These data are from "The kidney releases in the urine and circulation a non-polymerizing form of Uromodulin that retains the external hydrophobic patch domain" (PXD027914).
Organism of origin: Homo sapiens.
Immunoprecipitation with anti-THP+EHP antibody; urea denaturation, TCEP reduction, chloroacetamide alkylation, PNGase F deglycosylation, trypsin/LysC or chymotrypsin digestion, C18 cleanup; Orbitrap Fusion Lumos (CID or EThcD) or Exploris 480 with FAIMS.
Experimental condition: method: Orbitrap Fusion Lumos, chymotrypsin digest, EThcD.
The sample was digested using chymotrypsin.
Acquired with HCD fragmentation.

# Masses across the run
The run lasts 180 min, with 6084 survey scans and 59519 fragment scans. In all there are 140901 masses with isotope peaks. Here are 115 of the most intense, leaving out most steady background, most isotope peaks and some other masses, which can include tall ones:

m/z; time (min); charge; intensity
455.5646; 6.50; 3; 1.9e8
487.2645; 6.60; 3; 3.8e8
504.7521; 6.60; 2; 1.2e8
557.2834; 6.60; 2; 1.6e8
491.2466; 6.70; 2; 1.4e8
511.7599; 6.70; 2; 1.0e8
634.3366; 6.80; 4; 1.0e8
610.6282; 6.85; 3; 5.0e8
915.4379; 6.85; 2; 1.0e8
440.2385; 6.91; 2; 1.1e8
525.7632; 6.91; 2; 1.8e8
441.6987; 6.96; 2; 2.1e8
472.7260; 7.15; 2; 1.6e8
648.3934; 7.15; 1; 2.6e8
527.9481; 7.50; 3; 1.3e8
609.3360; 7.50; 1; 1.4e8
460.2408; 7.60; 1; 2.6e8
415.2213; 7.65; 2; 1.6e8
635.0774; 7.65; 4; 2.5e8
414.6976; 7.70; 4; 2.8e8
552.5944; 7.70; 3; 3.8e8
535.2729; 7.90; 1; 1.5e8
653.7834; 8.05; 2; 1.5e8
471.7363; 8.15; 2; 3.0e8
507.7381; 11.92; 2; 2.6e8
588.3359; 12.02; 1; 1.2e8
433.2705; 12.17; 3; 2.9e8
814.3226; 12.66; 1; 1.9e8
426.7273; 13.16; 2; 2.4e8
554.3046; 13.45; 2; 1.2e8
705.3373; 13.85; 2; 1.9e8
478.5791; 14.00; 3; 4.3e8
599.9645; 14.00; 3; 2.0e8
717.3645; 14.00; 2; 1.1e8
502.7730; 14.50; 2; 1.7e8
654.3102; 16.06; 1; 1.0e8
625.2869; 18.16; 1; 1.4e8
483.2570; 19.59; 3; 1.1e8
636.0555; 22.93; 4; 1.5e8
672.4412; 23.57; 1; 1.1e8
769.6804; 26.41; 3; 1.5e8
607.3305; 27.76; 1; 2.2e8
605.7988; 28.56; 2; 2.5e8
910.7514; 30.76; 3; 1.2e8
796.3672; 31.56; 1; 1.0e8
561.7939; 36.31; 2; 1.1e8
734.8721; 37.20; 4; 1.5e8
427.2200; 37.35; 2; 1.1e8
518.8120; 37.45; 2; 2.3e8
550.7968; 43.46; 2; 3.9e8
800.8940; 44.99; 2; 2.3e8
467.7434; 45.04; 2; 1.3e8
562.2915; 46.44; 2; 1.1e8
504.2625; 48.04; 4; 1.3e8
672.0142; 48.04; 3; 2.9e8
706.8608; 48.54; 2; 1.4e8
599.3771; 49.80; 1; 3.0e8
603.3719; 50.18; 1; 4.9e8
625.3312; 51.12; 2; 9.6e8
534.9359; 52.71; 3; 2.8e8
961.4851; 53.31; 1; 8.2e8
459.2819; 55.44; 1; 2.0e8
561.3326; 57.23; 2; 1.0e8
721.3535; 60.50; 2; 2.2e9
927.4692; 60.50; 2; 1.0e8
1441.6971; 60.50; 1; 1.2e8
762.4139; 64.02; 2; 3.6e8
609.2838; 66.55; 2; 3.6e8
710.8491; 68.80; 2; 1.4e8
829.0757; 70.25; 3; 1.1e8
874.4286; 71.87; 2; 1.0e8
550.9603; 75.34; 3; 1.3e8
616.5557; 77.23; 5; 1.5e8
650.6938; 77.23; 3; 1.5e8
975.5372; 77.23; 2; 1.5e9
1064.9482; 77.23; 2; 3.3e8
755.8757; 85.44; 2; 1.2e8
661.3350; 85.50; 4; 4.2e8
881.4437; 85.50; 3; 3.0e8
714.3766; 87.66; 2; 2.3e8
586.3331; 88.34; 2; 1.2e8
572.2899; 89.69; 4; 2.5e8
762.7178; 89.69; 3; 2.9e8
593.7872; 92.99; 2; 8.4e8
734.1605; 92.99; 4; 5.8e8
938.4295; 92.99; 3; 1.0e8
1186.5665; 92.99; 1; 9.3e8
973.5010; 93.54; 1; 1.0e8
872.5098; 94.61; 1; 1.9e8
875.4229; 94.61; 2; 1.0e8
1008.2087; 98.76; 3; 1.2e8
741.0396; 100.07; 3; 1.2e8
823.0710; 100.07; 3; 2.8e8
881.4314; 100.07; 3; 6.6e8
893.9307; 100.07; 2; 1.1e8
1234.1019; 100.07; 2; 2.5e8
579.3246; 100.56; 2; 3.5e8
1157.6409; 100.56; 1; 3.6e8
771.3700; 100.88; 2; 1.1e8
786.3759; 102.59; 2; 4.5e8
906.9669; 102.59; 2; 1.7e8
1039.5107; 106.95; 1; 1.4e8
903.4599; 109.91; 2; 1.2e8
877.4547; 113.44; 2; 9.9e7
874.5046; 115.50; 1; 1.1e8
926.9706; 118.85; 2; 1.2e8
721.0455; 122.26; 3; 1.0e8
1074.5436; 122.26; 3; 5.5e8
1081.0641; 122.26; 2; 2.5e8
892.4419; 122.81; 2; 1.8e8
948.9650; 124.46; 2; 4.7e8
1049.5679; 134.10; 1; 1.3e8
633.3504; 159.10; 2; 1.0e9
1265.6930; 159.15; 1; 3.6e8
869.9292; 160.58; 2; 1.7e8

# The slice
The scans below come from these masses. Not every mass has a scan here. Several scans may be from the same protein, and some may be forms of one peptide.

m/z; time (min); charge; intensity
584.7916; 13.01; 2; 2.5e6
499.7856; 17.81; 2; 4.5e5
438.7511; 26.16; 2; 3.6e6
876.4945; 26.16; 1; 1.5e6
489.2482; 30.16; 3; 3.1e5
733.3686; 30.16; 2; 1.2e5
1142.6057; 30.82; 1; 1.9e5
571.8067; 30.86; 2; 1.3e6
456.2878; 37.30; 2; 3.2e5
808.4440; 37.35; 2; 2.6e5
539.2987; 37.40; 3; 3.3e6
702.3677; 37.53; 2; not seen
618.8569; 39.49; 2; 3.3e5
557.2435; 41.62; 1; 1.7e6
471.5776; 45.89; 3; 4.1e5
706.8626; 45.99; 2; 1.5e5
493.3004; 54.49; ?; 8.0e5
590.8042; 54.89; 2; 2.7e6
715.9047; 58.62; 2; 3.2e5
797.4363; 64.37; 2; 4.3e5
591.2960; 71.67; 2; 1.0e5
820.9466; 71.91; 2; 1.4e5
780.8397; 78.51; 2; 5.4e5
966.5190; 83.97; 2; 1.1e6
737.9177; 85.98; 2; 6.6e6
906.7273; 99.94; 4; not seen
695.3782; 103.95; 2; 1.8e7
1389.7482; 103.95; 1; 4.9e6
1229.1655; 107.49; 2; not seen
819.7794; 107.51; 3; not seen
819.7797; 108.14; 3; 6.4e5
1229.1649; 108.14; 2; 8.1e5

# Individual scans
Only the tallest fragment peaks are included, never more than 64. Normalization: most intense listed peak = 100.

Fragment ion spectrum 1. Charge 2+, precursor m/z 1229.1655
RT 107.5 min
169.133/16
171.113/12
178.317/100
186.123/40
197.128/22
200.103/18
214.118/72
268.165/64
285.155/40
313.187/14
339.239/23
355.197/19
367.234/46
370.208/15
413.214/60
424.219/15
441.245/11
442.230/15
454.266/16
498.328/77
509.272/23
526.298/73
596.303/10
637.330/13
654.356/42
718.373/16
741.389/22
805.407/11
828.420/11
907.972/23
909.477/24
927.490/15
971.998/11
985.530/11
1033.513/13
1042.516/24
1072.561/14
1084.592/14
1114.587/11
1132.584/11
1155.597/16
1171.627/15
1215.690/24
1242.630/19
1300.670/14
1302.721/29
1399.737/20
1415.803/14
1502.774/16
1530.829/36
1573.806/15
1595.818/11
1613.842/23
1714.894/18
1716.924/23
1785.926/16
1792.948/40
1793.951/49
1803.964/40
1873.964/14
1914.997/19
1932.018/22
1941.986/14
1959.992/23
Ranked matches:
1. NVAQLQSSVDLSGSKVTASSPVAVL, probability 0.99
Protein: IgGFc-binding protein (FCGBP, Q9Y6R7)
Marked peaks:
169.133 internal-PV-CO
171.113 internal-VA
186.123 a2
197.128 internal-PV
200.103 internal-AQ
214.118 b2
268.165 internal-PVA
285.155 b3
313.187 internal-AQL
355.197 internal-SPVA
367.234 internal-PVAV
370.208 internal-QLQ
413.214 b4
441.245 internal-AQLQ
498.328 y5
509.272 b5-NH3
526.298 b5
637.330 b6-NH3
654.356 b6
741.389 b7
828.420 b8
909.477 b9-H2O
927.490 b9
1042.516 b10
1155.597 b11
1215.690 y13
1242.630 b12
1302.721 y14
1415.803 y15
1530.829 y16
1613.842 b16
1714.894 b17
1716.924 y18
1785.926 b18
1803.964 y19
1914.997 y20-NH3
1932.018 y20
1941.986 b20-H2O
1959.992 b20

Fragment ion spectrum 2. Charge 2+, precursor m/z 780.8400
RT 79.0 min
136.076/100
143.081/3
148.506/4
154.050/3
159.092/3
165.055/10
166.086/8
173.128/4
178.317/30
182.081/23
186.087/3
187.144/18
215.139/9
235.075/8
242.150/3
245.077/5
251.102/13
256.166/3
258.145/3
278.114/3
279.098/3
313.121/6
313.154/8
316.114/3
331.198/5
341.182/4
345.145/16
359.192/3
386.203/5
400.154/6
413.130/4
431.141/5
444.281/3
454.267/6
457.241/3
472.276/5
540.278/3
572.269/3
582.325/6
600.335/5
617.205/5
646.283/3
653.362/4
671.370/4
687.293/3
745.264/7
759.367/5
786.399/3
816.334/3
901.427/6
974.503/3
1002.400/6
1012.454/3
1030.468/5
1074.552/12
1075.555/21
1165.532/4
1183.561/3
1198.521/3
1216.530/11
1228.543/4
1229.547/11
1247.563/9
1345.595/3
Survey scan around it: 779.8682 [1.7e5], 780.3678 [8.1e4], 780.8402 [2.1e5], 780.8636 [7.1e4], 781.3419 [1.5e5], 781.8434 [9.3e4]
Ranked matches:
1. TISGVQAEDEADYY, probability 0.75
2. TISGAQVEDEADYY, probability 0.15
The fragments do not clearly separate these candidates.
Marked peaks under the best match:
136.076 immonium Y
182.081 y1
187.144 a2
215.139 b2
245.077 internal-ED
251.102 internal-DY-CO
258.145 internal-ISG
279.098 internal-DY
316.114 internal-AED
331.198 a4
341.182 b4-H2O
345.145 y2
359.192 b4
431.141 internal-DEAD
786.399 b8
901.427 b9
1012.454 b10-H2O
1030.468 b10
1198.521 b12-H2O
1216.530 b12

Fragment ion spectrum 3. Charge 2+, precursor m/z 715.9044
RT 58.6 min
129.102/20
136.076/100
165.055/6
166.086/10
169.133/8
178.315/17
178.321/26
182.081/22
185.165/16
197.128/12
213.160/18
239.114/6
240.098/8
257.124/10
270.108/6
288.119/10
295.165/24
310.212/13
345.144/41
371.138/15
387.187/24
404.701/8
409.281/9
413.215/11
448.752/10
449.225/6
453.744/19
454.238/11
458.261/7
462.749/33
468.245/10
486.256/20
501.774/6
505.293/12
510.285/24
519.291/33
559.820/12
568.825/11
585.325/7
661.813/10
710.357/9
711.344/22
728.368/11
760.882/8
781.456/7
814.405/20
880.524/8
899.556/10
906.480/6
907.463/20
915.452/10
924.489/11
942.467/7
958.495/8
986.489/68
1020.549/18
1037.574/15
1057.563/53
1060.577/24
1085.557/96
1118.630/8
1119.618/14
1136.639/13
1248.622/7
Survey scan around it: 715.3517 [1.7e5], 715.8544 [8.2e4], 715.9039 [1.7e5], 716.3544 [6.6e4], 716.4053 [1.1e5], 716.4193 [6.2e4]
Ranked matches:
1. QQKSGQAPVLVIY, probability 0.99
Protein: Immunoglobulin lambda variable 3-10 (IGLV3-10, A0A075B6K4)
Marked peaks:
136.076 immonium Y
169.133 internal-PV-CO
182.081 y1
185.165 internal-VL-CO
197.128 internal-PV
213.160 internal-VL
239.114 b2-H2O
240.098 b2-NH3
257.124 b2
295.165 y2
310.212 internal-PVL
404.701 b8-NH3²⁺
409.281 internal-PVLV
413.215 b8²⁺
453.744 b9-H2O²⁺
454.238 b4-H2O
462.749 b9²⁺
510.285 b10-H2O²⁺
519.291 b10²⁺
559.820 b11-H2O²⁺
568.825 b11²⁺
710.357 b7-H2O
711.344 b7-NH3
728.368 b7
906.480 b9-H2O
907.463 b9-NH3
924.489 b9
1020.549 b10-NH3
1037.574 b10
1118.630 b11-H2O
1119.618 b11-NH3
1136.639 b11

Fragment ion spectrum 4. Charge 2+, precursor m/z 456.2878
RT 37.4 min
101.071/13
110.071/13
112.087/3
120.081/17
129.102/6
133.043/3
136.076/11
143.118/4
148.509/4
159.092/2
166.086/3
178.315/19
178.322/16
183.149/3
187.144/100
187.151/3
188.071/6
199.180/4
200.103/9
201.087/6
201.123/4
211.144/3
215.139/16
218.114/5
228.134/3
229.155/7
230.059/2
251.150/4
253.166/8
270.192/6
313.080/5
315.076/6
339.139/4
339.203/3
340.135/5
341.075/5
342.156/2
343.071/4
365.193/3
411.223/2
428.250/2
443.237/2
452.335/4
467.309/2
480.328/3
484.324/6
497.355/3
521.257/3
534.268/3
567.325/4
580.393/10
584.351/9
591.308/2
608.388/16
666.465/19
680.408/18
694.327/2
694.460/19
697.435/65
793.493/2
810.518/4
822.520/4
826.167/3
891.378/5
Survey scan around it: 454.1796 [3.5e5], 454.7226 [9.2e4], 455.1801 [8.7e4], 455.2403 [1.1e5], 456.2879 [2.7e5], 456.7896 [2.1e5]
Ranked matches:
1. TLLRPIQA, probability 0.99
Protein: IgGFc-binding protein (FCGBP, Q9Y6R7) (or a close relative)
Marked peaks:
101.071 immonium Q
112.087 immonium R-NH3
183.149 internal-PI-CO
187.144 a2
200.103 y2-H2O
201.087 y2-NH3
211.144 internal-PI
215.139 b2
218.114 y2
270.192 internal-LR
339.203 internal-PIQ
411.223 y4-NH3
428.250 y4
480.328 internal-LLRP
484.324 b4
567.325 y5-NH3
584.351 y5
666.465 a6
680.408 y6-NH3
694.460 b6
697.435 y6
793.493 y7-NH3
810.518 y7
822.520 b7

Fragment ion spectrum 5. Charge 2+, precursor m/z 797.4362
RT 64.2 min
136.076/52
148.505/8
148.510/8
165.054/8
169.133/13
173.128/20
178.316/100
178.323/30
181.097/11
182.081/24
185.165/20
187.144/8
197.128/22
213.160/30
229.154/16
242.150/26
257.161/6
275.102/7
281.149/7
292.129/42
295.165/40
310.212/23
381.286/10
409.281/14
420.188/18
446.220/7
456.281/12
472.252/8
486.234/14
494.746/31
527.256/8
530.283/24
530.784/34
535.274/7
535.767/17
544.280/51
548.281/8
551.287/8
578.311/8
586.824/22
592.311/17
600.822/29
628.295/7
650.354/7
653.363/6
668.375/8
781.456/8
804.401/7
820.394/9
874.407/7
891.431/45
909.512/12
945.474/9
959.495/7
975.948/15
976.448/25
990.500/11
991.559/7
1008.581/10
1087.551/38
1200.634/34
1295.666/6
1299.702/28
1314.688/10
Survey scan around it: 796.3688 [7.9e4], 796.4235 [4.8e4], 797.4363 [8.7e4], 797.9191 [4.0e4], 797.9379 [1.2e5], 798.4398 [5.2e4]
Relative to scan 3, this peptide measures about 163.06 Da heavier. Shared peaks include that scan's y1 and y2. Moved by the same mass, divided by the ion's charge: that scan's b2 to 420.188 (b3 here), b7 to 891.431 (b8 here), b8²⁺ to 494.746 (b9²⁺ here), b9 to 1087.551 (b10 here), b9²⁺ to 544.280 (b10²⁺ here).
Ranked matches:
1. YQQKSGQAPVLVIY, probability 0.99
Protein: Immunoglobulin lambda variable 3-10 (IGLV3-10, A0A075B6K4)
Marked peaks:
136.076 immonium Y
169.133 internal-PV-CO
182.081 y1
185.165 internal-VL-CO
197.128 internal-PV
213.160 internal-VL
257.161 internal-QK
275.102 b2-NH3
292.129 b2
295.165 y2
310.212 internal-PVL
409.281 internal-PVLV
420.188 b3
446.220 b8²⁺
472.252 internal-QQKS
486.234 b9-NH3²⁺
494.746 b9²⁺
535.274 b10-H2O²⁺
535.767 b10-NH3²⁺
544.280 b10²⁺
548.281 b4
592.311 b11-NH3²⁺
600.822 b11²⁺
650.354 b12²⁺
820.394 b7
874.407 b8-NH3
891.431 b8
1087.551 b10
1200.634 b11
1299.702 b12

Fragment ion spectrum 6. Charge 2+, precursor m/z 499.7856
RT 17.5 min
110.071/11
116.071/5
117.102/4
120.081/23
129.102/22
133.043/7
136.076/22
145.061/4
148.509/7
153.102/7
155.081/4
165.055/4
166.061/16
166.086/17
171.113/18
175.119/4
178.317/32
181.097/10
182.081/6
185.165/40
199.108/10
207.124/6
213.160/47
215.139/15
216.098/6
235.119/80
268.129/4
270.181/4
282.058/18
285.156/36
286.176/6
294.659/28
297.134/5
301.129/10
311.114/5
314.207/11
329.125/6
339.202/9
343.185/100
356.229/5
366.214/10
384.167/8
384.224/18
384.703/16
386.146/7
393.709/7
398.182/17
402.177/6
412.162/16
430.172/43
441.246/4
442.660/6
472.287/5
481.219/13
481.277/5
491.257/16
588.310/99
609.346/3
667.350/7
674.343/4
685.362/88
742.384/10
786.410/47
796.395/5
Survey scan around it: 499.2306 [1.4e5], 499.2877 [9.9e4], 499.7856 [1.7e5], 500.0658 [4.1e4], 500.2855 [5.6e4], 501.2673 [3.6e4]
Ranked matches:
1. VLTPPGTSAR, probability 0.99
Protein: IgGFc-binding protein (FCGBP, Q9Y6R7)
Marked peaks:
155.081 internal-PG
171.113 internal-TP-CO
175.119 y1
181.097 internal-TP-H2O
185.165 a2
199.108 internal-TP
213.160 b2
215.139 internal-LT
294.659 y6²⁺
314.207 b3
343.185 y7²⁺
384.703 y8-H2O²⁺
393.709 y8²⁺
441.246 y9-H2O²⁺
491.257 y5
588.310 y6
667.350 y7-H2O
685.362 y7
786.410 y8

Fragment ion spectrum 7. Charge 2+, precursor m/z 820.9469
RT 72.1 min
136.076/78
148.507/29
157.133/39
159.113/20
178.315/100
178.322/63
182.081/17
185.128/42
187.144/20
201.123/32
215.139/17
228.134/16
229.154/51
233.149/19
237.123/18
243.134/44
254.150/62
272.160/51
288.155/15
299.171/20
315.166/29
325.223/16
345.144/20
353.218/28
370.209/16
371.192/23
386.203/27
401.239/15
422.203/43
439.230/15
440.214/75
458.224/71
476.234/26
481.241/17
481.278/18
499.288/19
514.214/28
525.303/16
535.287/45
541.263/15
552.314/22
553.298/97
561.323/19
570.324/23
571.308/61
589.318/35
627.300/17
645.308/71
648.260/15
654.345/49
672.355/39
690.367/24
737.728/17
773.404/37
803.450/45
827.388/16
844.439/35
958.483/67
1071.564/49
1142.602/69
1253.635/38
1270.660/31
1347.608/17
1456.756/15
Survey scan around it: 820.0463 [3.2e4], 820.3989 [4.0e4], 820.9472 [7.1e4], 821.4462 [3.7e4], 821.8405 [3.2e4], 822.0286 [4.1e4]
Ranked matches:
1. AISVQALNAKPDTAEL, probability 0.99
Protein: IgGFc-binding protein (FCGBP, Q9Y6R7)
Marked peaks:
157.133 a2
185.128 b2
243.134 y2-H2O
254.150 b3-H2O
272.160 b3
299.171 internal-VQA
315.166 internal-SVQ
353.218 b4-H2O
370.209 internal-ALNA
386.203 internal-SVQA
481.278 b5-H2O
499.288 b5
514.214 internal-PDTAE
552.314 b6-H2O
553.298 b6-NH3
570.324 b6
627.300 y6-H2O
645.308 y6
773.404 y7
844.439 y8
958.483 y9
1071.564 y10
1142.602 y11
1253.635 y12-NH3
1270.660 y12
1456.756 y14

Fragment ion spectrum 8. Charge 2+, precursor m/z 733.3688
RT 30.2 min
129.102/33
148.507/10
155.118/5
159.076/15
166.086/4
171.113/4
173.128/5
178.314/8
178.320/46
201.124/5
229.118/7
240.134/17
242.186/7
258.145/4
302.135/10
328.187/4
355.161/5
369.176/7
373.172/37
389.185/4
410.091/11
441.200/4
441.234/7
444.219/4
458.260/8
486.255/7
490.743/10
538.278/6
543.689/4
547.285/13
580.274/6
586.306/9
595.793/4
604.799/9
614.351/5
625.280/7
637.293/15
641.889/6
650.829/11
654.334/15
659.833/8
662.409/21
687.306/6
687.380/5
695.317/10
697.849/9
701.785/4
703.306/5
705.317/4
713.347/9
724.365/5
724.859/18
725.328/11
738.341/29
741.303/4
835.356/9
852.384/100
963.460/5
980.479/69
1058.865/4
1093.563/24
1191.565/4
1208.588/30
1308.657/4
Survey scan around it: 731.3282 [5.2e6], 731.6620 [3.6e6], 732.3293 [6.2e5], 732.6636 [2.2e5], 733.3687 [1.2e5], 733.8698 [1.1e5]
Ranked matches:
1. ASVDLKNTGREEF, probability 0.99
Protein: IgGFc-binding protein (FCGBP, Q9Y6R7)
Marked peaks:
159.076 b2
166.086 y1
201.124 internal-DL-CO
229.118 internal-DL
240.134 b3-H2O
242.186 internal-LK
258.145 b3
302.135 internal-SVD
328.187 internal-VDL
355.161 b4-H2O
373.172 b4
444.219 internal-TGRE
458.260 a5
486.255 b5
490.743 y8²⁺
538.278 y9-H2O²⁺
547.285 y9²⁺
580.274 y4
586.306 b11²⁺
595.793 y10-H2O²⁺
604.799 y10²⁺
614.351 b6
637.293 y5
650.829 b12²⁺
654.334 y11²⁺
697.849 y12²⁺
724.365 parent-H2O²⁺
724.859 parent-NH3²⁺
738.341 y6
835.356 y7-NH3
852.384 y7
963.460 y8-NH3
980.479 y8
1093.563 y9
1191.565 y10-NH3
1208.588 y10

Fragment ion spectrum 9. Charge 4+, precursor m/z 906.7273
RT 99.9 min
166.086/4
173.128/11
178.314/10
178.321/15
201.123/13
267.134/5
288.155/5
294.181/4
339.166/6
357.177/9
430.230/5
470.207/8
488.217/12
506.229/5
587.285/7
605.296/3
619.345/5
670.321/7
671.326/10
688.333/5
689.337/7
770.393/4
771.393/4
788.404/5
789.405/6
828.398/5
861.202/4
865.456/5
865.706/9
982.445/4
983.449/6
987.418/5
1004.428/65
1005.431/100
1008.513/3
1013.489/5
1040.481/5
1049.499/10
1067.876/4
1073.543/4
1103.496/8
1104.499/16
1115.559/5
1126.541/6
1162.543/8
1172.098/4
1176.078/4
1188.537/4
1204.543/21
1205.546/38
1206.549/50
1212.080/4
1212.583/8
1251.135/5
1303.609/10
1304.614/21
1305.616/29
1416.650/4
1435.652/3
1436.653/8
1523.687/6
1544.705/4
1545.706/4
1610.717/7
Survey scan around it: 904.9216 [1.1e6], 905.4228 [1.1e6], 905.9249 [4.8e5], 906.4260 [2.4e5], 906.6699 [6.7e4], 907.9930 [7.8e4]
Ranked matches:
1. SQADNTSKKVTVRPGESVMVN[Deamidated]ISAKAEMIGSKIF, probability 0.40
2. SQ[Deamidated]ADNTSKKVTVRPGESVMVNISAKAEMIGSKIF, probability 0.05
3. SQADN[Deamidated]TSKKVTVRPGESVMVNISAKAEMIGSKIF, probability 0.05
Positional isomers that this scan does not fully resolve.
Protein: IgGFc-binding protein (FCGBP, Q9Y6R7), if the peptide is right
Marked peaks under the best match:
166.086 y1
1008.513 b19²⁺
1115.559 b21²⁺
1172.098 b22²⁺
1251.135 b24²⁺

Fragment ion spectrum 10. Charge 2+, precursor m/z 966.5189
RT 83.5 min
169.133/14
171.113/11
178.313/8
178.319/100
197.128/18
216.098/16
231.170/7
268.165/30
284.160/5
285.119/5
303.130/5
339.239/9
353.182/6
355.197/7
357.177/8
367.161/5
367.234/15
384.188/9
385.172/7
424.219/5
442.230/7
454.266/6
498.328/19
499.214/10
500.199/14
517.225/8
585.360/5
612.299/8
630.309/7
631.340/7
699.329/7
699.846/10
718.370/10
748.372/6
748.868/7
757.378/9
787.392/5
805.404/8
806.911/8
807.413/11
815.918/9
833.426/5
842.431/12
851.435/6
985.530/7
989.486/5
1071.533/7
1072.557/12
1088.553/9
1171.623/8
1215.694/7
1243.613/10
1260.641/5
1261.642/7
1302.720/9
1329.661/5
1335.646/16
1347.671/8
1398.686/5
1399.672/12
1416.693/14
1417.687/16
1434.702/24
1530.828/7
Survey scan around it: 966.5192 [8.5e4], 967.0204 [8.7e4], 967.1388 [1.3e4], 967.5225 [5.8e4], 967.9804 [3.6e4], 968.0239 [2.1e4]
Relative to scan 1, this peptide measures about 525.29 Da lighter. The peaks in common include scan 1's y5, y13, y14 and y16. Shifted by that mass: that scan's b7 to 216.098 (b2 here), b8 to 303.130 (b3 here), b10 to 517.225 (b5 here), b11 to 630.309 (b6 here), b16 to 1088.553 (b11 here).
Ranked matches:
1. QSSVDLSGSKVTASSPVAVL, probability 0.99
Protein: IgGFc-binding protein (FCGBP, Q9Y6R7)
Marked peaks:
169.133 internal-PV-CO
171.113 internal-VA
197.128 internal-PV
216.098 b2
231.170 y2
268.165 internal-PVA
284.160 internal-SPV
285.119 b3-H2O
303.130 b3
355.197 internal-SPVA
367.234 internal-PVAV
384.188 b4-H2O
385.172 b4-NH3
498.328 y5
499.214 b5-H2O
500.199 b5-NH3
517.225 b5
585.360 y6
612.299 b6-H2O
630.309 b6
699.329 b7-H2O
757.378 b16-H2O²⁺
806.911 b17-H2O²⁺
807.413 b17-H2O²⁺ isotope
815.918 b17²⁺
842.431 b18-H2O²⁺
851.435 b18²⁺
989.486 b10
1071.533 b11-NH3
1088.553 b11
1215.694 y13
1243.613 b13-NH3
1260.641 b13
1261.642 b13 isotope
1302.720 y14
1329.661 b14-H2O
1347.671 b14
1416.693 b15-H2O
1417.687 b15-NH3
1434.702 b15
1530.828 y16

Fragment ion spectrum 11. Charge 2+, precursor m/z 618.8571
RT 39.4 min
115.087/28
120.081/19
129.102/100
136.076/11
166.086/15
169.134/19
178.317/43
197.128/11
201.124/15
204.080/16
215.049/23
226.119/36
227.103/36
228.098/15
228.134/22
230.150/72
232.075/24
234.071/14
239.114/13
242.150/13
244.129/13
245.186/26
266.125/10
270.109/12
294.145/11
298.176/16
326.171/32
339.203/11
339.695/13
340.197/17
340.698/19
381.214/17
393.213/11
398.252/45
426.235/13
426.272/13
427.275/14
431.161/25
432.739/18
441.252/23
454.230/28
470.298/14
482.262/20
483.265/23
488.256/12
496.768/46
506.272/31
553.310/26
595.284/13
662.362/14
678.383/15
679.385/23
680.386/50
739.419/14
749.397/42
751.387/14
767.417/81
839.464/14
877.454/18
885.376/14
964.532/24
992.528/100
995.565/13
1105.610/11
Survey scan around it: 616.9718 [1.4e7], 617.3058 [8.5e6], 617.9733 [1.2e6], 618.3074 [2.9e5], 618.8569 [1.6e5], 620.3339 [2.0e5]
Ranked matches:
1. LQRPGQSPQLL, probability 0.99
Marked peaks:
242.150 b2
245.186 y2
339.203 internal-PQL
340.698 b6²⁺
398.252 b3
426.235 internal-SPQL
432.739 b8²⁺
470.298 y4
488.256 b9-NH3²⁺
496.768 b9²⁺
553.310 b10²⁺
595.284 internal-PGQSPQ
680.386 b6
739.419 a7
767.417 b7
839.464 y8
964.532 a9
992.528 b9
995.565 y9
1105.610 b10

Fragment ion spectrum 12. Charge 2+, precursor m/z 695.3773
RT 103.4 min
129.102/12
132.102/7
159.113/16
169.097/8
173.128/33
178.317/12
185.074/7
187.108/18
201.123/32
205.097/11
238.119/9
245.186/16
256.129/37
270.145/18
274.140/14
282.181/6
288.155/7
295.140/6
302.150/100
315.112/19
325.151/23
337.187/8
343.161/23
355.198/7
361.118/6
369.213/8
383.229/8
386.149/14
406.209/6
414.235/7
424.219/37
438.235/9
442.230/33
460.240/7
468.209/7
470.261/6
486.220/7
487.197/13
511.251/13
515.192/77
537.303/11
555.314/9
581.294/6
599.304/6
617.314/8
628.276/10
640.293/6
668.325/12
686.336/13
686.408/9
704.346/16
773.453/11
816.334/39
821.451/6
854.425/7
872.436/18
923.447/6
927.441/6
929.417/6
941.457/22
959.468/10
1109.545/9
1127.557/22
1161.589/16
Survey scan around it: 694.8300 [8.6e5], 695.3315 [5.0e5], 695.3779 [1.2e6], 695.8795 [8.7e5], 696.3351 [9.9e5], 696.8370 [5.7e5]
Ranked matches:
1. ISSLSESPASVSIL, probability 0.99
Protein: IgGFc-binding protein (FCGBP, Q9Y6R7)
Marked peaks:
132.102 y1
173.128 a2
201.123 b2
238.119 internal-SPA-H2O
245.186 y2
256.129 internal-SPA
270.145 b3-H2O
274.140 internal-SVS
288.155 b3
343.161 internal-SPAS
355.198 internal-PASV
383.229 b4-H2O
442.230 internal-PASVS
470.261 b5-H2O
555.314 internal-PASVSI
599.304 b6-H2O
617.314 b6
686.336 b7-H2O
686.408 y7
704.346 b7
854.425 b9-H2O
872.436 b9
941.457 b10-H2O
959.468 b10
1127.557 b12-H2O

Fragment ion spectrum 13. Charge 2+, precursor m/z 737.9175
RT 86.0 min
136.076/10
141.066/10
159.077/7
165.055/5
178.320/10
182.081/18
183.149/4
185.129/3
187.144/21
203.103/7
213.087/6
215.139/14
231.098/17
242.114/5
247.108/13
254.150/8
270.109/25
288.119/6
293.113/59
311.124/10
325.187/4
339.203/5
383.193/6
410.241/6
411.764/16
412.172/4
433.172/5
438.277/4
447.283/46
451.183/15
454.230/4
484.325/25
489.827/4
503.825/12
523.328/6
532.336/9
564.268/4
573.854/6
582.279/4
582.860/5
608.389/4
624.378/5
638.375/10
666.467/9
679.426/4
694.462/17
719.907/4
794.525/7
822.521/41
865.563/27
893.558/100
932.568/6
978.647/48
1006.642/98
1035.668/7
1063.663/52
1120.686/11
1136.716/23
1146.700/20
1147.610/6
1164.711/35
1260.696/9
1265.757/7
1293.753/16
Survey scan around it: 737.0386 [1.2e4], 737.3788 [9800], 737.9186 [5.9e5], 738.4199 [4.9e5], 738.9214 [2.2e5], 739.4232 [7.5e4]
Against scan 4, this peptide measures about 563.26 Da heavier. Shared peaks include scan 4's b2, b4, b6 and b7. Shifted by that mass: scan 4's y5 to 1147.610 (y10 here), y6 to 1260.696 (y11 here).
Ranked matches:
1. TLLRPIQALGTEY, probability 0.99
Protein: IgGFc-binding protein (FCGBP, Q9Y6R7)
Marked peaks:
136.076 immonium Y
141.066 internal-GT-H2O
159.077 internal-GT
182.081 y1
185.129 internal-AL
187.144 a2
203.103 internal-TE-CO
213.087 internal-TE-H2O
215.139 b2
231.098 internal-TE
270.109 internal-GTE-H2O
288.119 internal-GTE
293.113 y2-H2O
311.124 y2
339.203 internal-PIQ
410.241 internal-PIQA
411.764 b7²⁺
412.172 y3
438.277 b8-H2O²⁺
447.283 b8²⁺
451.183 y4-H2O
484.325 b4
503.825 b9²⁺
523.328 b10-H2O²⁺
532.336 b10²⁺
564.268 y5-H2O
573.854 b11-H2O²⁺
582.279 y5
582.860 b11²⁺
638.375 b12-H2O²⁺
666.467 a6
694.462 b6
794.525 a7
822.521 b7
865.563 a8
893.558 b8
978.647 a9
1006.642 b9
1035.668 a10
1063.663 b10
1136.716 a11
1146.700 b11-H2O
1147.610 y10
1164.711 b11
1260.696 y11
1265.757 a12
1293.753 b12

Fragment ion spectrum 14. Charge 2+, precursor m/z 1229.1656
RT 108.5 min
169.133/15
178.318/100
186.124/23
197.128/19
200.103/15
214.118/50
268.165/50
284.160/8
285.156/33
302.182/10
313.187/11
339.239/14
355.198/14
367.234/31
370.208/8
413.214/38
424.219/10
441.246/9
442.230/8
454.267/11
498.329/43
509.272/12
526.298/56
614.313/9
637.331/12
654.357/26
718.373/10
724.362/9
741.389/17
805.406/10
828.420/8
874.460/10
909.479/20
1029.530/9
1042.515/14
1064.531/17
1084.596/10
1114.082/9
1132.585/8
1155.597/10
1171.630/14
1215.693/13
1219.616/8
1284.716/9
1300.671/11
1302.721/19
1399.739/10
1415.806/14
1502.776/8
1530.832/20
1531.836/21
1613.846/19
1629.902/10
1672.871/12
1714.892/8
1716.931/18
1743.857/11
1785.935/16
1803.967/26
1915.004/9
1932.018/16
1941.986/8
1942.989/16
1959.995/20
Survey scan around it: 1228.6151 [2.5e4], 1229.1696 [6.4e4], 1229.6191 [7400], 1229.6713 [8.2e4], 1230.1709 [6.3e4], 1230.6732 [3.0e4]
The same precursor as scan 1. Recurring here: that scan's y5, y13, y14, y15, y16, y18, y19 and y20.
Ranked matches:
1. NVAQLQSSVDLSGSKVTASSPVAVL, probability 0.99
Protein: IgGFc-binding protein (FCGBP, Q9Y6R7)
Marked peaks:
169.133 internal-PV-CO
186.124 a2
197.128 internal-PV
200.103 internal-AQ
214.118 b2
268.165 internal-PVA
284.160 internal-SPV
285.156 b3
313.187 internal-AQL
355.198 internal-SPVA
367.234 internal-PVAV
370.208 internal-QLQ
413.214 b4
441.246 internal-AQLQ
498.329 y5
509.272 b5-NH3
526.298 b5
637.331 b6-NH3
654.357 b6
724.362 b7-NH3
741.389 b7
828.420 b8
909.479 b9-H2O
1042.515 b10
1114.082 b23²⁺
1155.597 b11
1215.693 y13
1284.716 y14-H2O
1302.721 y14
1415.806 y15
1530.832 y16
1531.836 y16 isotope
1613.846 b16
1629.902 y17
1714.892 b17
1716.931 y18
1785.935 b18
1803.967 y19
1915.004 y20-NH3
1932.018 y20
1941.986 b20-H2O
1942.989 b20-H2O isotope
1959.995 b20

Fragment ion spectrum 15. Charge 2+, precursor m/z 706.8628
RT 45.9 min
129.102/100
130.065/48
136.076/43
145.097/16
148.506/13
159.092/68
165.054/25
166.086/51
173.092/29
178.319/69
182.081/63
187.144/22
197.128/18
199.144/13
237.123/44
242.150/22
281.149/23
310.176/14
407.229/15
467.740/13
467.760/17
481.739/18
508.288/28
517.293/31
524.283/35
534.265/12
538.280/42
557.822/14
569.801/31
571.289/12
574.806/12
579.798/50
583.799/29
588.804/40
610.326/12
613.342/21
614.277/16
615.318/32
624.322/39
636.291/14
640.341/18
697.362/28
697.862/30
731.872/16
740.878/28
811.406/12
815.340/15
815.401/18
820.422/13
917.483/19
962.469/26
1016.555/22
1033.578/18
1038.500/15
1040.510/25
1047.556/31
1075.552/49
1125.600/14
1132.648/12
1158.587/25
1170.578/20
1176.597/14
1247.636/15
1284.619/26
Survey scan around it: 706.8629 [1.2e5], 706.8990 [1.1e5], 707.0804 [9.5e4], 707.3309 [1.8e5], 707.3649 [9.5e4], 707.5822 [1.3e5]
Ranked matches:
1. KNTGREEFLTAF, probability 0.99
Protein: IgGFc-binding protein (FCGBP, Q9Y6R7)
Marked peaks:
166.086 y1
237.123 y2
481.739 b8²⁺
538.280 b9²⁺
579.798 b10-H2O²⁺
588.804 b10²⁺
615.318 b11-H2O²⁺
624.322 b11²⁺
697.862 parent-H2O²⁺
815.401 b7
962.469 b8
1047.556 a9
1075.552 b9
1158.587 b10-H2O
1170.578 y10
1176.597 b10
1247.636 b11
1284.619 y11

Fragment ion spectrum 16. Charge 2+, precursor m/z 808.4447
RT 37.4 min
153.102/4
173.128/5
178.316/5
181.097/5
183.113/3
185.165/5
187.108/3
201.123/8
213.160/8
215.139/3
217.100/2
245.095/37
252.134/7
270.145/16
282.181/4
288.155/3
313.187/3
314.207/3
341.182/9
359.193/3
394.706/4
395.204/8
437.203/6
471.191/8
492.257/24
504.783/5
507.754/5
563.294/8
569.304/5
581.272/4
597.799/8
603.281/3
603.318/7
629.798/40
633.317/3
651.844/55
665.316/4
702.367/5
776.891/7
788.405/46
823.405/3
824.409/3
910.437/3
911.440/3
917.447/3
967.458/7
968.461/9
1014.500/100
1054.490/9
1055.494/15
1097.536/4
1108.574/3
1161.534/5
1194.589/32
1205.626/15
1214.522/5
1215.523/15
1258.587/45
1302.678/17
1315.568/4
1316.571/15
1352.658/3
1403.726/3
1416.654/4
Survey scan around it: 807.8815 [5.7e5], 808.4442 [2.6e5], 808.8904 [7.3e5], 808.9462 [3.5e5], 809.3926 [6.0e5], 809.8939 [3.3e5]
Relative to scan 6, the neutral mass is about 617.32 Da heavier. Shared peaks include scan 6's b2 and b3. Shifted by that mass, divided by the ion's charge: that scan's y5 to 1108.574 (y10 here), y6 to 1205.626 (y11 here), y6²⁺ to 603.318 (y11²⁺ here), y7 to 1302.678 (y12 here), y7²⁺ to 651.844 (y12²⁺ here).
Ranked matches:
1. VLTPPGTSARNVKEF, probability 0.90
Protein: IgGFc-binding protein (FCGBP, Q9Y6R7)
Marked peaks:
185.165 a2
213.160 b2
314.207 b3
603.318 y11²⁺
651.844 y12²⁺
702.367 y13²⁺
1108.574 y10
1205.626 y11
1302.678 y12
1403.726 y13
Likely interfering peptide: VTSAPM[Oxidation]PEPQAPGRY, 2+, precursor 808.89. Ions: b2 201.123, b3 288.155, b4 359.193, y3 395.204, y4 492.257, y5 563.294, b6 603.281, y7 788.405, y8 917.447, y9 1014.500, b10 1054.490, y10 1161.534, y11 1258.587, y13 1416.654

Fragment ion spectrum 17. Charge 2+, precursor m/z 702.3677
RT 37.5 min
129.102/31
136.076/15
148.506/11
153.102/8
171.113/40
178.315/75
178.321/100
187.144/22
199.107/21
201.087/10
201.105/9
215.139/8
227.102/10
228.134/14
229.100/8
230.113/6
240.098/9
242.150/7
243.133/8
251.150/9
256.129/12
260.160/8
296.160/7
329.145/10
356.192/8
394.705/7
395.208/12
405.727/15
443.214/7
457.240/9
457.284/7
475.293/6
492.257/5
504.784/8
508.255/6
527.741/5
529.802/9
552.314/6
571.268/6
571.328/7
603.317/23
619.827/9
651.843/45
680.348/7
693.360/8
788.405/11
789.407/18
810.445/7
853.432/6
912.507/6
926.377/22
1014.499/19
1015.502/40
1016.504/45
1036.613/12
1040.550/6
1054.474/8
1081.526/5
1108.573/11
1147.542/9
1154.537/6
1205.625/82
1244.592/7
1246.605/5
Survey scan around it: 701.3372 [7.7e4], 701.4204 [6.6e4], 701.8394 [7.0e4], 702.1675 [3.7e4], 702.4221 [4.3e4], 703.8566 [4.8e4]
Relative to scan 16, the neutral mass is about 212.15 Da lighter. The peaks in common include scan 16's y10, y11, y11²⁺ and y12²⁺.
Ranked matches:
1. TPPGTSARNVKEF, probability 0.90
Protein: IgGFc-binding protein (FCGBP, Q9Y6R7)
Marked peaks:
171.113 a2
199.107 b2
256.129 internal-PGT
296.160 b3
603.317 y11²⁺
619.827 b12²⁺
651.843 y12²⁺
693.360 parent-H2O²⁺
1108.573 y10
1205.625 y11

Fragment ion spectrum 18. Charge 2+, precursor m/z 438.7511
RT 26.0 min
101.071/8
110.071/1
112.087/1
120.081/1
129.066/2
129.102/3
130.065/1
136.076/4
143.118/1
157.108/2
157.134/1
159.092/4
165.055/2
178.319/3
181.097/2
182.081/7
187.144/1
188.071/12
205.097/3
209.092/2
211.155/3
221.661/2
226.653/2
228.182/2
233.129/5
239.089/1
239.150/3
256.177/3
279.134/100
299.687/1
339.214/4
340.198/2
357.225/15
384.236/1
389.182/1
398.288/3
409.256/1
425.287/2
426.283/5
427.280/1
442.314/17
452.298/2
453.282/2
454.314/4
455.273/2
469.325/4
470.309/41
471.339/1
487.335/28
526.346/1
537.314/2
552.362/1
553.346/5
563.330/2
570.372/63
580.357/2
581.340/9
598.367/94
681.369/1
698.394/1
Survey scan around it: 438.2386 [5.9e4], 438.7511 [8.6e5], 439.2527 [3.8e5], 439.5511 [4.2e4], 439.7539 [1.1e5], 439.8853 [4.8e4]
Ranked matches:
1. RVTLQPY, probability 0.99
Protein: IgGFc-binding protein (FCGBP, Q9Y6R7)
Marked peaks:
101.071 immonium Q
112.087 immonium R-NH3
136.076 immonium Y
182.081 y1
226.653 b4-H2O²⁺
228.182 a2
239.150 b2-NH3
256.177 b2
279.134 y2
299.687 b5²⁺
339.214 b3-H2O
340.198 b3-NH3
357.225 b3
389.182 y3-H2O
442.314 a4
452.298 b4-H2O
453.282 b4-NH3
470.309 b4
570.372 a5
580.357 b5-H2O
581.340 b5-NH3
598.367 b5

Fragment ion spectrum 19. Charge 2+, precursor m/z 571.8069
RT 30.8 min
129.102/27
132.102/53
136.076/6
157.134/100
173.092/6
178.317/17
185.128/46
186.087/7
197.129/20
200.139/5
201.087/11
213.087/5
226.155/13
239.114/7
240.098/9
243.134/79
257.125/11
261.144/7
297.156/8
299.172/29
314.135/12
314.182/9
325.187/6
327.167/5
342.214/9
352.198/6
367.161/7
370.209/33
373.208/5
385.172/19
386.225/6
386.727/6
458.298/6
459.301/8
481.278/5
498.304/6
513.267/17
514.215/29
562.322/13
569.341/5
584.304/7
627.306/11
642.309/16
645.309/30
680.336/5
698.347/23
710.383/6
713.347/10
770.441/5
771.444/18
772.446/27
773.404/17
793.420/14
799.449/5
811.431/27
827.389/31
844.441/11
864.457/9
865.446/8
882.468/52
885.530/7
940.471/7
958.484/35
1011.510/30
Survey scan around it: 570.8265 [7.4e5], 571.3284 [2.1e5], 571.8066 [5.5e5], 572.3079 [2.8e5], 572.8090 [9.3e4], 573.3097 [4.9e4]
Compared with scan 7, the neutral mass is about 498.28 Da lighter. Recurring here: that scan's b2, y6, y7, y8 and y9.
Ranked matches:
1. ALNAKPDTAEL, probability 0.99
Protein: IgGFc-binding protein (FCGBP, Q9Y6R7)
Marked peaks:
132.102 y1
157.134 a2
173.092 internal-TA
185.128 b2
186.087 internal-NA
200.139 internal-AK
201.087 internal-AE
213.087 internal-PD
226.155 internal-KP
243.134 y2-H2O
261.144 y2
299.172 b3
314.135 internal-PDT
314.182 internal-NAK
342.214 a4
352.198 b4-H2O
370.209 b4
385.172 internal-PDTA
481.278 b5-NH3
498.304 b5
514.215 internal-PDTAE
645.309 y6
710.383 b7
773.404 y7
793.420 b8-H2O
811.431 b8
844.441 y8
864.457 b9-H2O
865.446 b9-NH3
882.468 b9
940.471 y9-H2O
958.484 y9
1011.510 b10

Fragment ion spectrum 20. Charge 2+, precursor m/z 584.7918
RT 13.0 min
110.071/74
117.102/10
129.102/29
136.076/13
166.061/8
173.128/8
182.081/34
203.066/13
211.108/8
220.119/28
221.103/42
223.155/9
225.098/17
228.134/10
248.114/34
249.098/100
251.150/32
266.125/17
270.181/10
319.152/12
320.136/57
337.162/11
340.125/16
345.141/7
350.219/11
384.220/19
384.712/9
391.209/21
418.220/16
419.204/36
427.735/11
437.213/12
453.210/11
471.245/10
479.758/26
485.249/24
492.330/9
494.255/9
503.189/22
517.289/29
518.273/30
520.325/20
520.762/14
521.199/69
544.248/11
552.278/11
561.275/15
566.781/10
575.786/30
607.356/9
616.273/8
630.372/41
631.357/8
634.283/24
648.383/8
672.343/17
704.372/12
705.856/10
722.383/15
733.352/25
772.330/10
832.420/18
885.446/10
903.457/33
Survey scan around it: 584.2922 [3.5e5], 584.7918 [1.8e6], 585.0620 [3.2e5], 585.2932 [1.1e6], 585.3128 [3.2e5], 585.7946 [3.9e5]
Ranked matches:
1. QHAVVIHSDY, probability 0.99
Protein: IgGFc-binding protein (FCGBP, Q9Y6R7)
Marked peaks:
110.071 immonium H
136.076 immonium Y
182.081 y1
203.066 internal-SD
223.155 internal-IH-CO
225.098 internal-HS
248.114 b2-H2O
249.098 b2-NH3
251.150 internal-IH
266.125 b2
270.181 internal-AVV
319.152 b3-H2O
320.136 b3-NH3
337.162 b3
340.125 internal-HSD
350.219 internal-VIH
384.220 b7-H2O²⁺
384.712 b7-NH3²⁺
418.220 b4-H2O
419.204 b4-NH3
427.735 b8-H2O²⁺
453.210 internal-IHSD
485.249 b9-H2O²⁺
494.255 b9²⁺
503.189 y4-H2O
517.289 b5-H2O
518.273 b5-NH3
520.762 y9²⁺
521.199 y4
575.786 parent-H2O²⁺
616.273 y5-H2O
630.372 b6-H2O
631.357 b6-NH3
634.283 y5
648.383 b6
733.352 y6
832.420 y7
885.446 y8-H2O
903.457 y8

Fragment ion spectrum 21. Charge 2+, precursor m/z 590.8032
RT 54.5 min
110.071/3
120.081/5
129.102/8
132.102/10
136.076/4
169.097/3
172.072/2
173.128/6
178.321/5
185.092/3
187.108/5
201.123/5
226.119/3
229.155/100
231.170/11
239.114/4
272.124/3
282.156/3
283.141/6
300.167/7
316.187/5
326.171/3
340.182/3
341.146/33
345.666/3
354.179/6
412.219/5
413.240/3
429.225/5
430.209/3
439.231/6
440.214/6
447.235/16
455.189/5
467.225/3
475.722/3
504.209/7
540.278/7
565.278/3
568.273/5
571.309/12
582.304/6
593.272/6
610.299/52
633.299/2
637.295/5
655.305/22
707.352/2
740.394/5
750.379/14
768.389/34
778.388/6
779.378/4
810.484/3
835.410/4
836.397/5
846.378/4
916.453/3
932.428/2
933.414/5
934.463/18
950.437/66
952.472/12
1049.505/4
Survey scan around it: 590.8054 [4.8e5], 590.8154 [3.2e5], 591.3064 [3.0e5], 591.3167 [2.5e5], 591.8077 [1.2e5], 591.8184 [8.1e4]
Ranked matches:
1. NGKFYPAGDVL, probability 0.99
Protein: IgGFc-binding protein (FCGBP, Q9Y6R7)
Marked peaks:
120.081 immonium F
132.102 y1
136.076 immonium Y
172.072 b2
226.119 internal-PAG
231.170 y2
272.124 internal-GDV
282.156 b3-H2O
283.141 b3-NH3
300.167 b3
341.146 internal-PAGD
345.666 b6-NH3²⁺
354.179 b6²⁺
429.225 b4-H2O
430.209 b4-NH3
439.231 internal-KFY
440.214 internal-PAGDV
447.235 b4
475.722 b9²⁺
571.309 y6
582.304 a5
593.272 b5-NH3
610.299 b5
707.352 b6
778.388 b7
835.410 b8
932.428 b9-H2O
933.414 b9-NH3
950.437 b9
1049.505 b10

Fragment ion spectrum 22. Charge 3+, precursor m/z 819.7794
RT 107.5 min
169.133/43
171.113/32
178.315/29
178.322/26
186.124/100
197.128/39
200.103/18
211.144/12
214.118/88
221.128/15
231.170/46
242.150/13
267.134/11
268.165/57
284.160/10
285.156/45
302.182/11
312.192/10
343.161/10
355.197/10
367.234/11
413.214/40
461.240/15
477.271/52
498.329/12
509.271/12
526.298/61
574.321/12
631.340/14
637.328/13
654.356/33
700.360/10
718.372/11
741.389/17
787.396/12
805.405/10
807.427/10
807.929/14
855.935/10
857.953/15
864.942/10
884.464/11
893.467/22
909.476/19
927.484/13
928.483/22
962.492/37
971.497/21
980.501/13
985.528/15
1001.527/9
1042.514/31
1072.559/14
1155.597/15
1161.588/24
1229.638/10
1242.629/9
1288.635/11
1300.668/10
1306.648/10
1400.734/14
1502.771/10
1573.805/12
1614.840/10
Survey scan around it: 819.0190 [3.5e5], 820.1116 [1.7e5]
The same neutral mass as scan 1, in a different charge state and at about the same time. Recurring here: scan 1's b5, b6, b7, b9, b10, b11, b12 and y5.
Ranked matches:
1. NVAQLQSSVDLSGSKVTASSPVAVL, probability 0.99
Protein: IgGFc-binding protein (FCGBP, Q9Y6R7)
Marked peaks:
169.133 internal-PV-CO
171.113 internal-VA
186.124 a2
197.128 internal-PV
200.103 internal-AQ
214.118 b2
231.170 y2
242.150 internal-QL
268.165 internal-PVA
284.160 internal-SPV
285.156 b3
343.161 internal-ASSP
355.197 internal-SPVA
367.234 internal-PVAV
413.214 b4
498.329 y5
509.271 b5-NH3
526.298 b5
637.328 b6-NH3
654.356 b6
741.389 b7
807.427 b16²⁺
807.929 b16²⁺ isotope
857.953 b17²⁺
884.464 b18-H2O²⁺
893.467 b18²⁺
909.476 b9-H2O
927.484 b9
971.497 b20-H2O²⁺
980.501 b20²⁺
1042.514 b10
1155.597 b11
1242.629 b12

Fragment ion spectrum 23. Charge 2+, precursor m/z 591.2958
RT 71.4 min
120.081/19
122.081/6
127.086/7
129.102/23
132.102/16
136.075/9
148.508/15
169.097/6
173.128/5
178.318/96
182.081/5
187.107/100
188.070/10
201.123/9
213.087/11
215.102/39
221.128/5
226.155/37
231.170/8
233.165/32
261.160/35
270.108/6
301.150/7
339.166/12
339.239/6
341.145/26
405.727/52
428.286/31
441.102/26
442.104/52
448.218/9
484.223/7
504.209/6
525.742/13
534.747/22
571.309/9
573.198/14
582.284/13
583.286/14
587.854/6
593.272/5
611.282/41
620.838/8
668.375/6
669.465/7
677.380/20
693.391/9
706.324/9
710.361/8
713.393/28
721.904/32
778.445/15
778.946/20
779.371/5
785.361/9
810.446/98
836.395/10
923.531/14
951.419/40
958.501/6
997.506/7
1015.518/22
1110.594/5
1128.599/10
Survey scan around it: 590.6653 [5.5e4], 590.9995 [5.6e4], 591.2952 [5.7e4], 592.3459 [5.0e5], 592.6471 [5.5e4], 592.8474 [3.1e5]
Compared with scan 21, this peptide measures about 0.99 Da heavier. Recurring here: that scan's y1, y2 and y6. Moved by the same mass: scan 21's b3 to 301.150, b4 to 448.218, b5 to 611.282, b7 to 779.371, b8 to 836.395.
Ranked matches:
1. N[Deamidated]GKFYPAGDVL, probability 0.98
Protein: IgGFc-binding protein (FCGBP, Q9Y6R7)
Marked peaks:
120.081 immonium F
132.102 y1
136.075 immonium Y
231.170 y2
301.150 b3
448.218 b4
525.742 b10²⁺
571.309 y6
582.284 parent-H2O²⁺
583.286 a5
593.272 b5-H2O
611.282 b5
779.371 b7
836.395 b8
951.419 b9

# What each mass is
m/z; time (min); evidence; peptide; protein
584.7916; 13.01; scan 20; QHAVVIHSDY; FCGBP
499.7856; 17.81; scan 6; VLTPPGTSAR; FCGBP
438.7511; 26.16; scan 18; RVTLQPY; FCGBP
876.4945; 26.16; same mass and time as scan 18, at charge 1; RVTLQPY; FCGBP
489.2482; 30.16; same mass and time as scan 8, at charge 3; ASVDLKNTGREEF; FCGBP
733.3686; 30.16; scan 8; ASVDLKNTGREEF; FCGBP
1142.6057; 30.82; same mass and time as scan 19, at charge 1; ALNAKPDTAEL; FCGBP
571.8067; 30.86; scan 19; ALNAKPDTAEL; FCGBP
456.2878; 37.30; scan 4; TLLRPIQA; FCGBP (or a close relative)
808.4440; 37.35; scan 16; VLTPPGTSARNVKEF; FCGBP
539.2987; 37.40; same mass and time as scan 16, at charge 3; VLTPPGTSARNVKEF; FCGBP
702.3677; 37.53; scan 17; TPPGTSARNVKEF; FCGBP
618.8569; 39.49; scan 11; LQRPGQSPQLL; -
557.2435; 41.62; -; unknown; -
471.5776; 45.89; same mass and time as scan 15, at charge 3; KNTGREEFLTAF; FCGBP
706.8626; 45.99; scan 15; KNTGREEFLTAF; FCGBP
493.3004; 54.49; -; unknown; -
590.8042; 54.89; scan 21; NGKFYPAGDVL; FCGBP
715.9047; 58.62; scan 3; QQKSGQAPVLVIY; IGLV3-10
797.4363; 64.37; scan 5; YQQKSGQAPVLVIY; IGLV3-10
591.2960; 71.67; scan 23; N[Deamidated]GKFYPAGDVL; FCGBP
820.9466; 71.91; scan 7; AISVQALNAKPDTAEL; FCGBP
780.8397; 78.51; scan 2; TISGVQAEDEADYY (uncertain); -
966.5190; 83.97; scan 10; QSSVDLSGSKVTASSPVAVL; FCGBP
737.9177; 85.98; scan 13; TLLRPIQALGTEY; FCGBP
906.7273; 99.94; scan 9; SQADNTSKKVTVRPGESVMVN[Deamidated]ISAKAEMIGSKIF (only a guess); FCGBP, if the peptide is right
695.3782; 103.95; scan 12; ISSLSESPASVSIL; FCGBP
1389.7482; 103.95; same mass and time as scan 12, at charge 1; ISSLSESPASVSIL; FCGBP
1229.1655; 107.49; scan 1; NVAQLQSSVDLSGSKVTASSPVAVL; FCGBP
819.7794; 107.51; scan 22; NVAQLQSSVDLSGSKVTASSPVAVL; FCGBP
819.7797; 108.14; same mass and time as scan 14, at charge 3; NVAQLQSSVDLSGSKVTASSPVAVL; FCGBP
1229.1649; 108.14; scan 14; NVAQLQSSVDLSGSKVTASSPVAVL; FCGBP

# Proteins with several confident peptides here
- Scans 1, 4, 6, 7, 8, 10, 12, 13, 14, 15, 16, 17, 18, 19, 20, 21, 22 and 23: 15 peptides of IgGFc-binding protein (FCGBP, Q9Y6R7). These scans cover residues 24-40, 57-70, 105-143, 145-159 and 181-223 of its 5405 residues. 1 of the peptides could also come from a close relative. Scan 9 may belong here too.
- Scans 3 and 5: 2 peptides of Immunoglobulin lambda variable 3-10 (IGLV3-10, A0A075B6K4). These scans cover residues 54-67 of its 115 residues.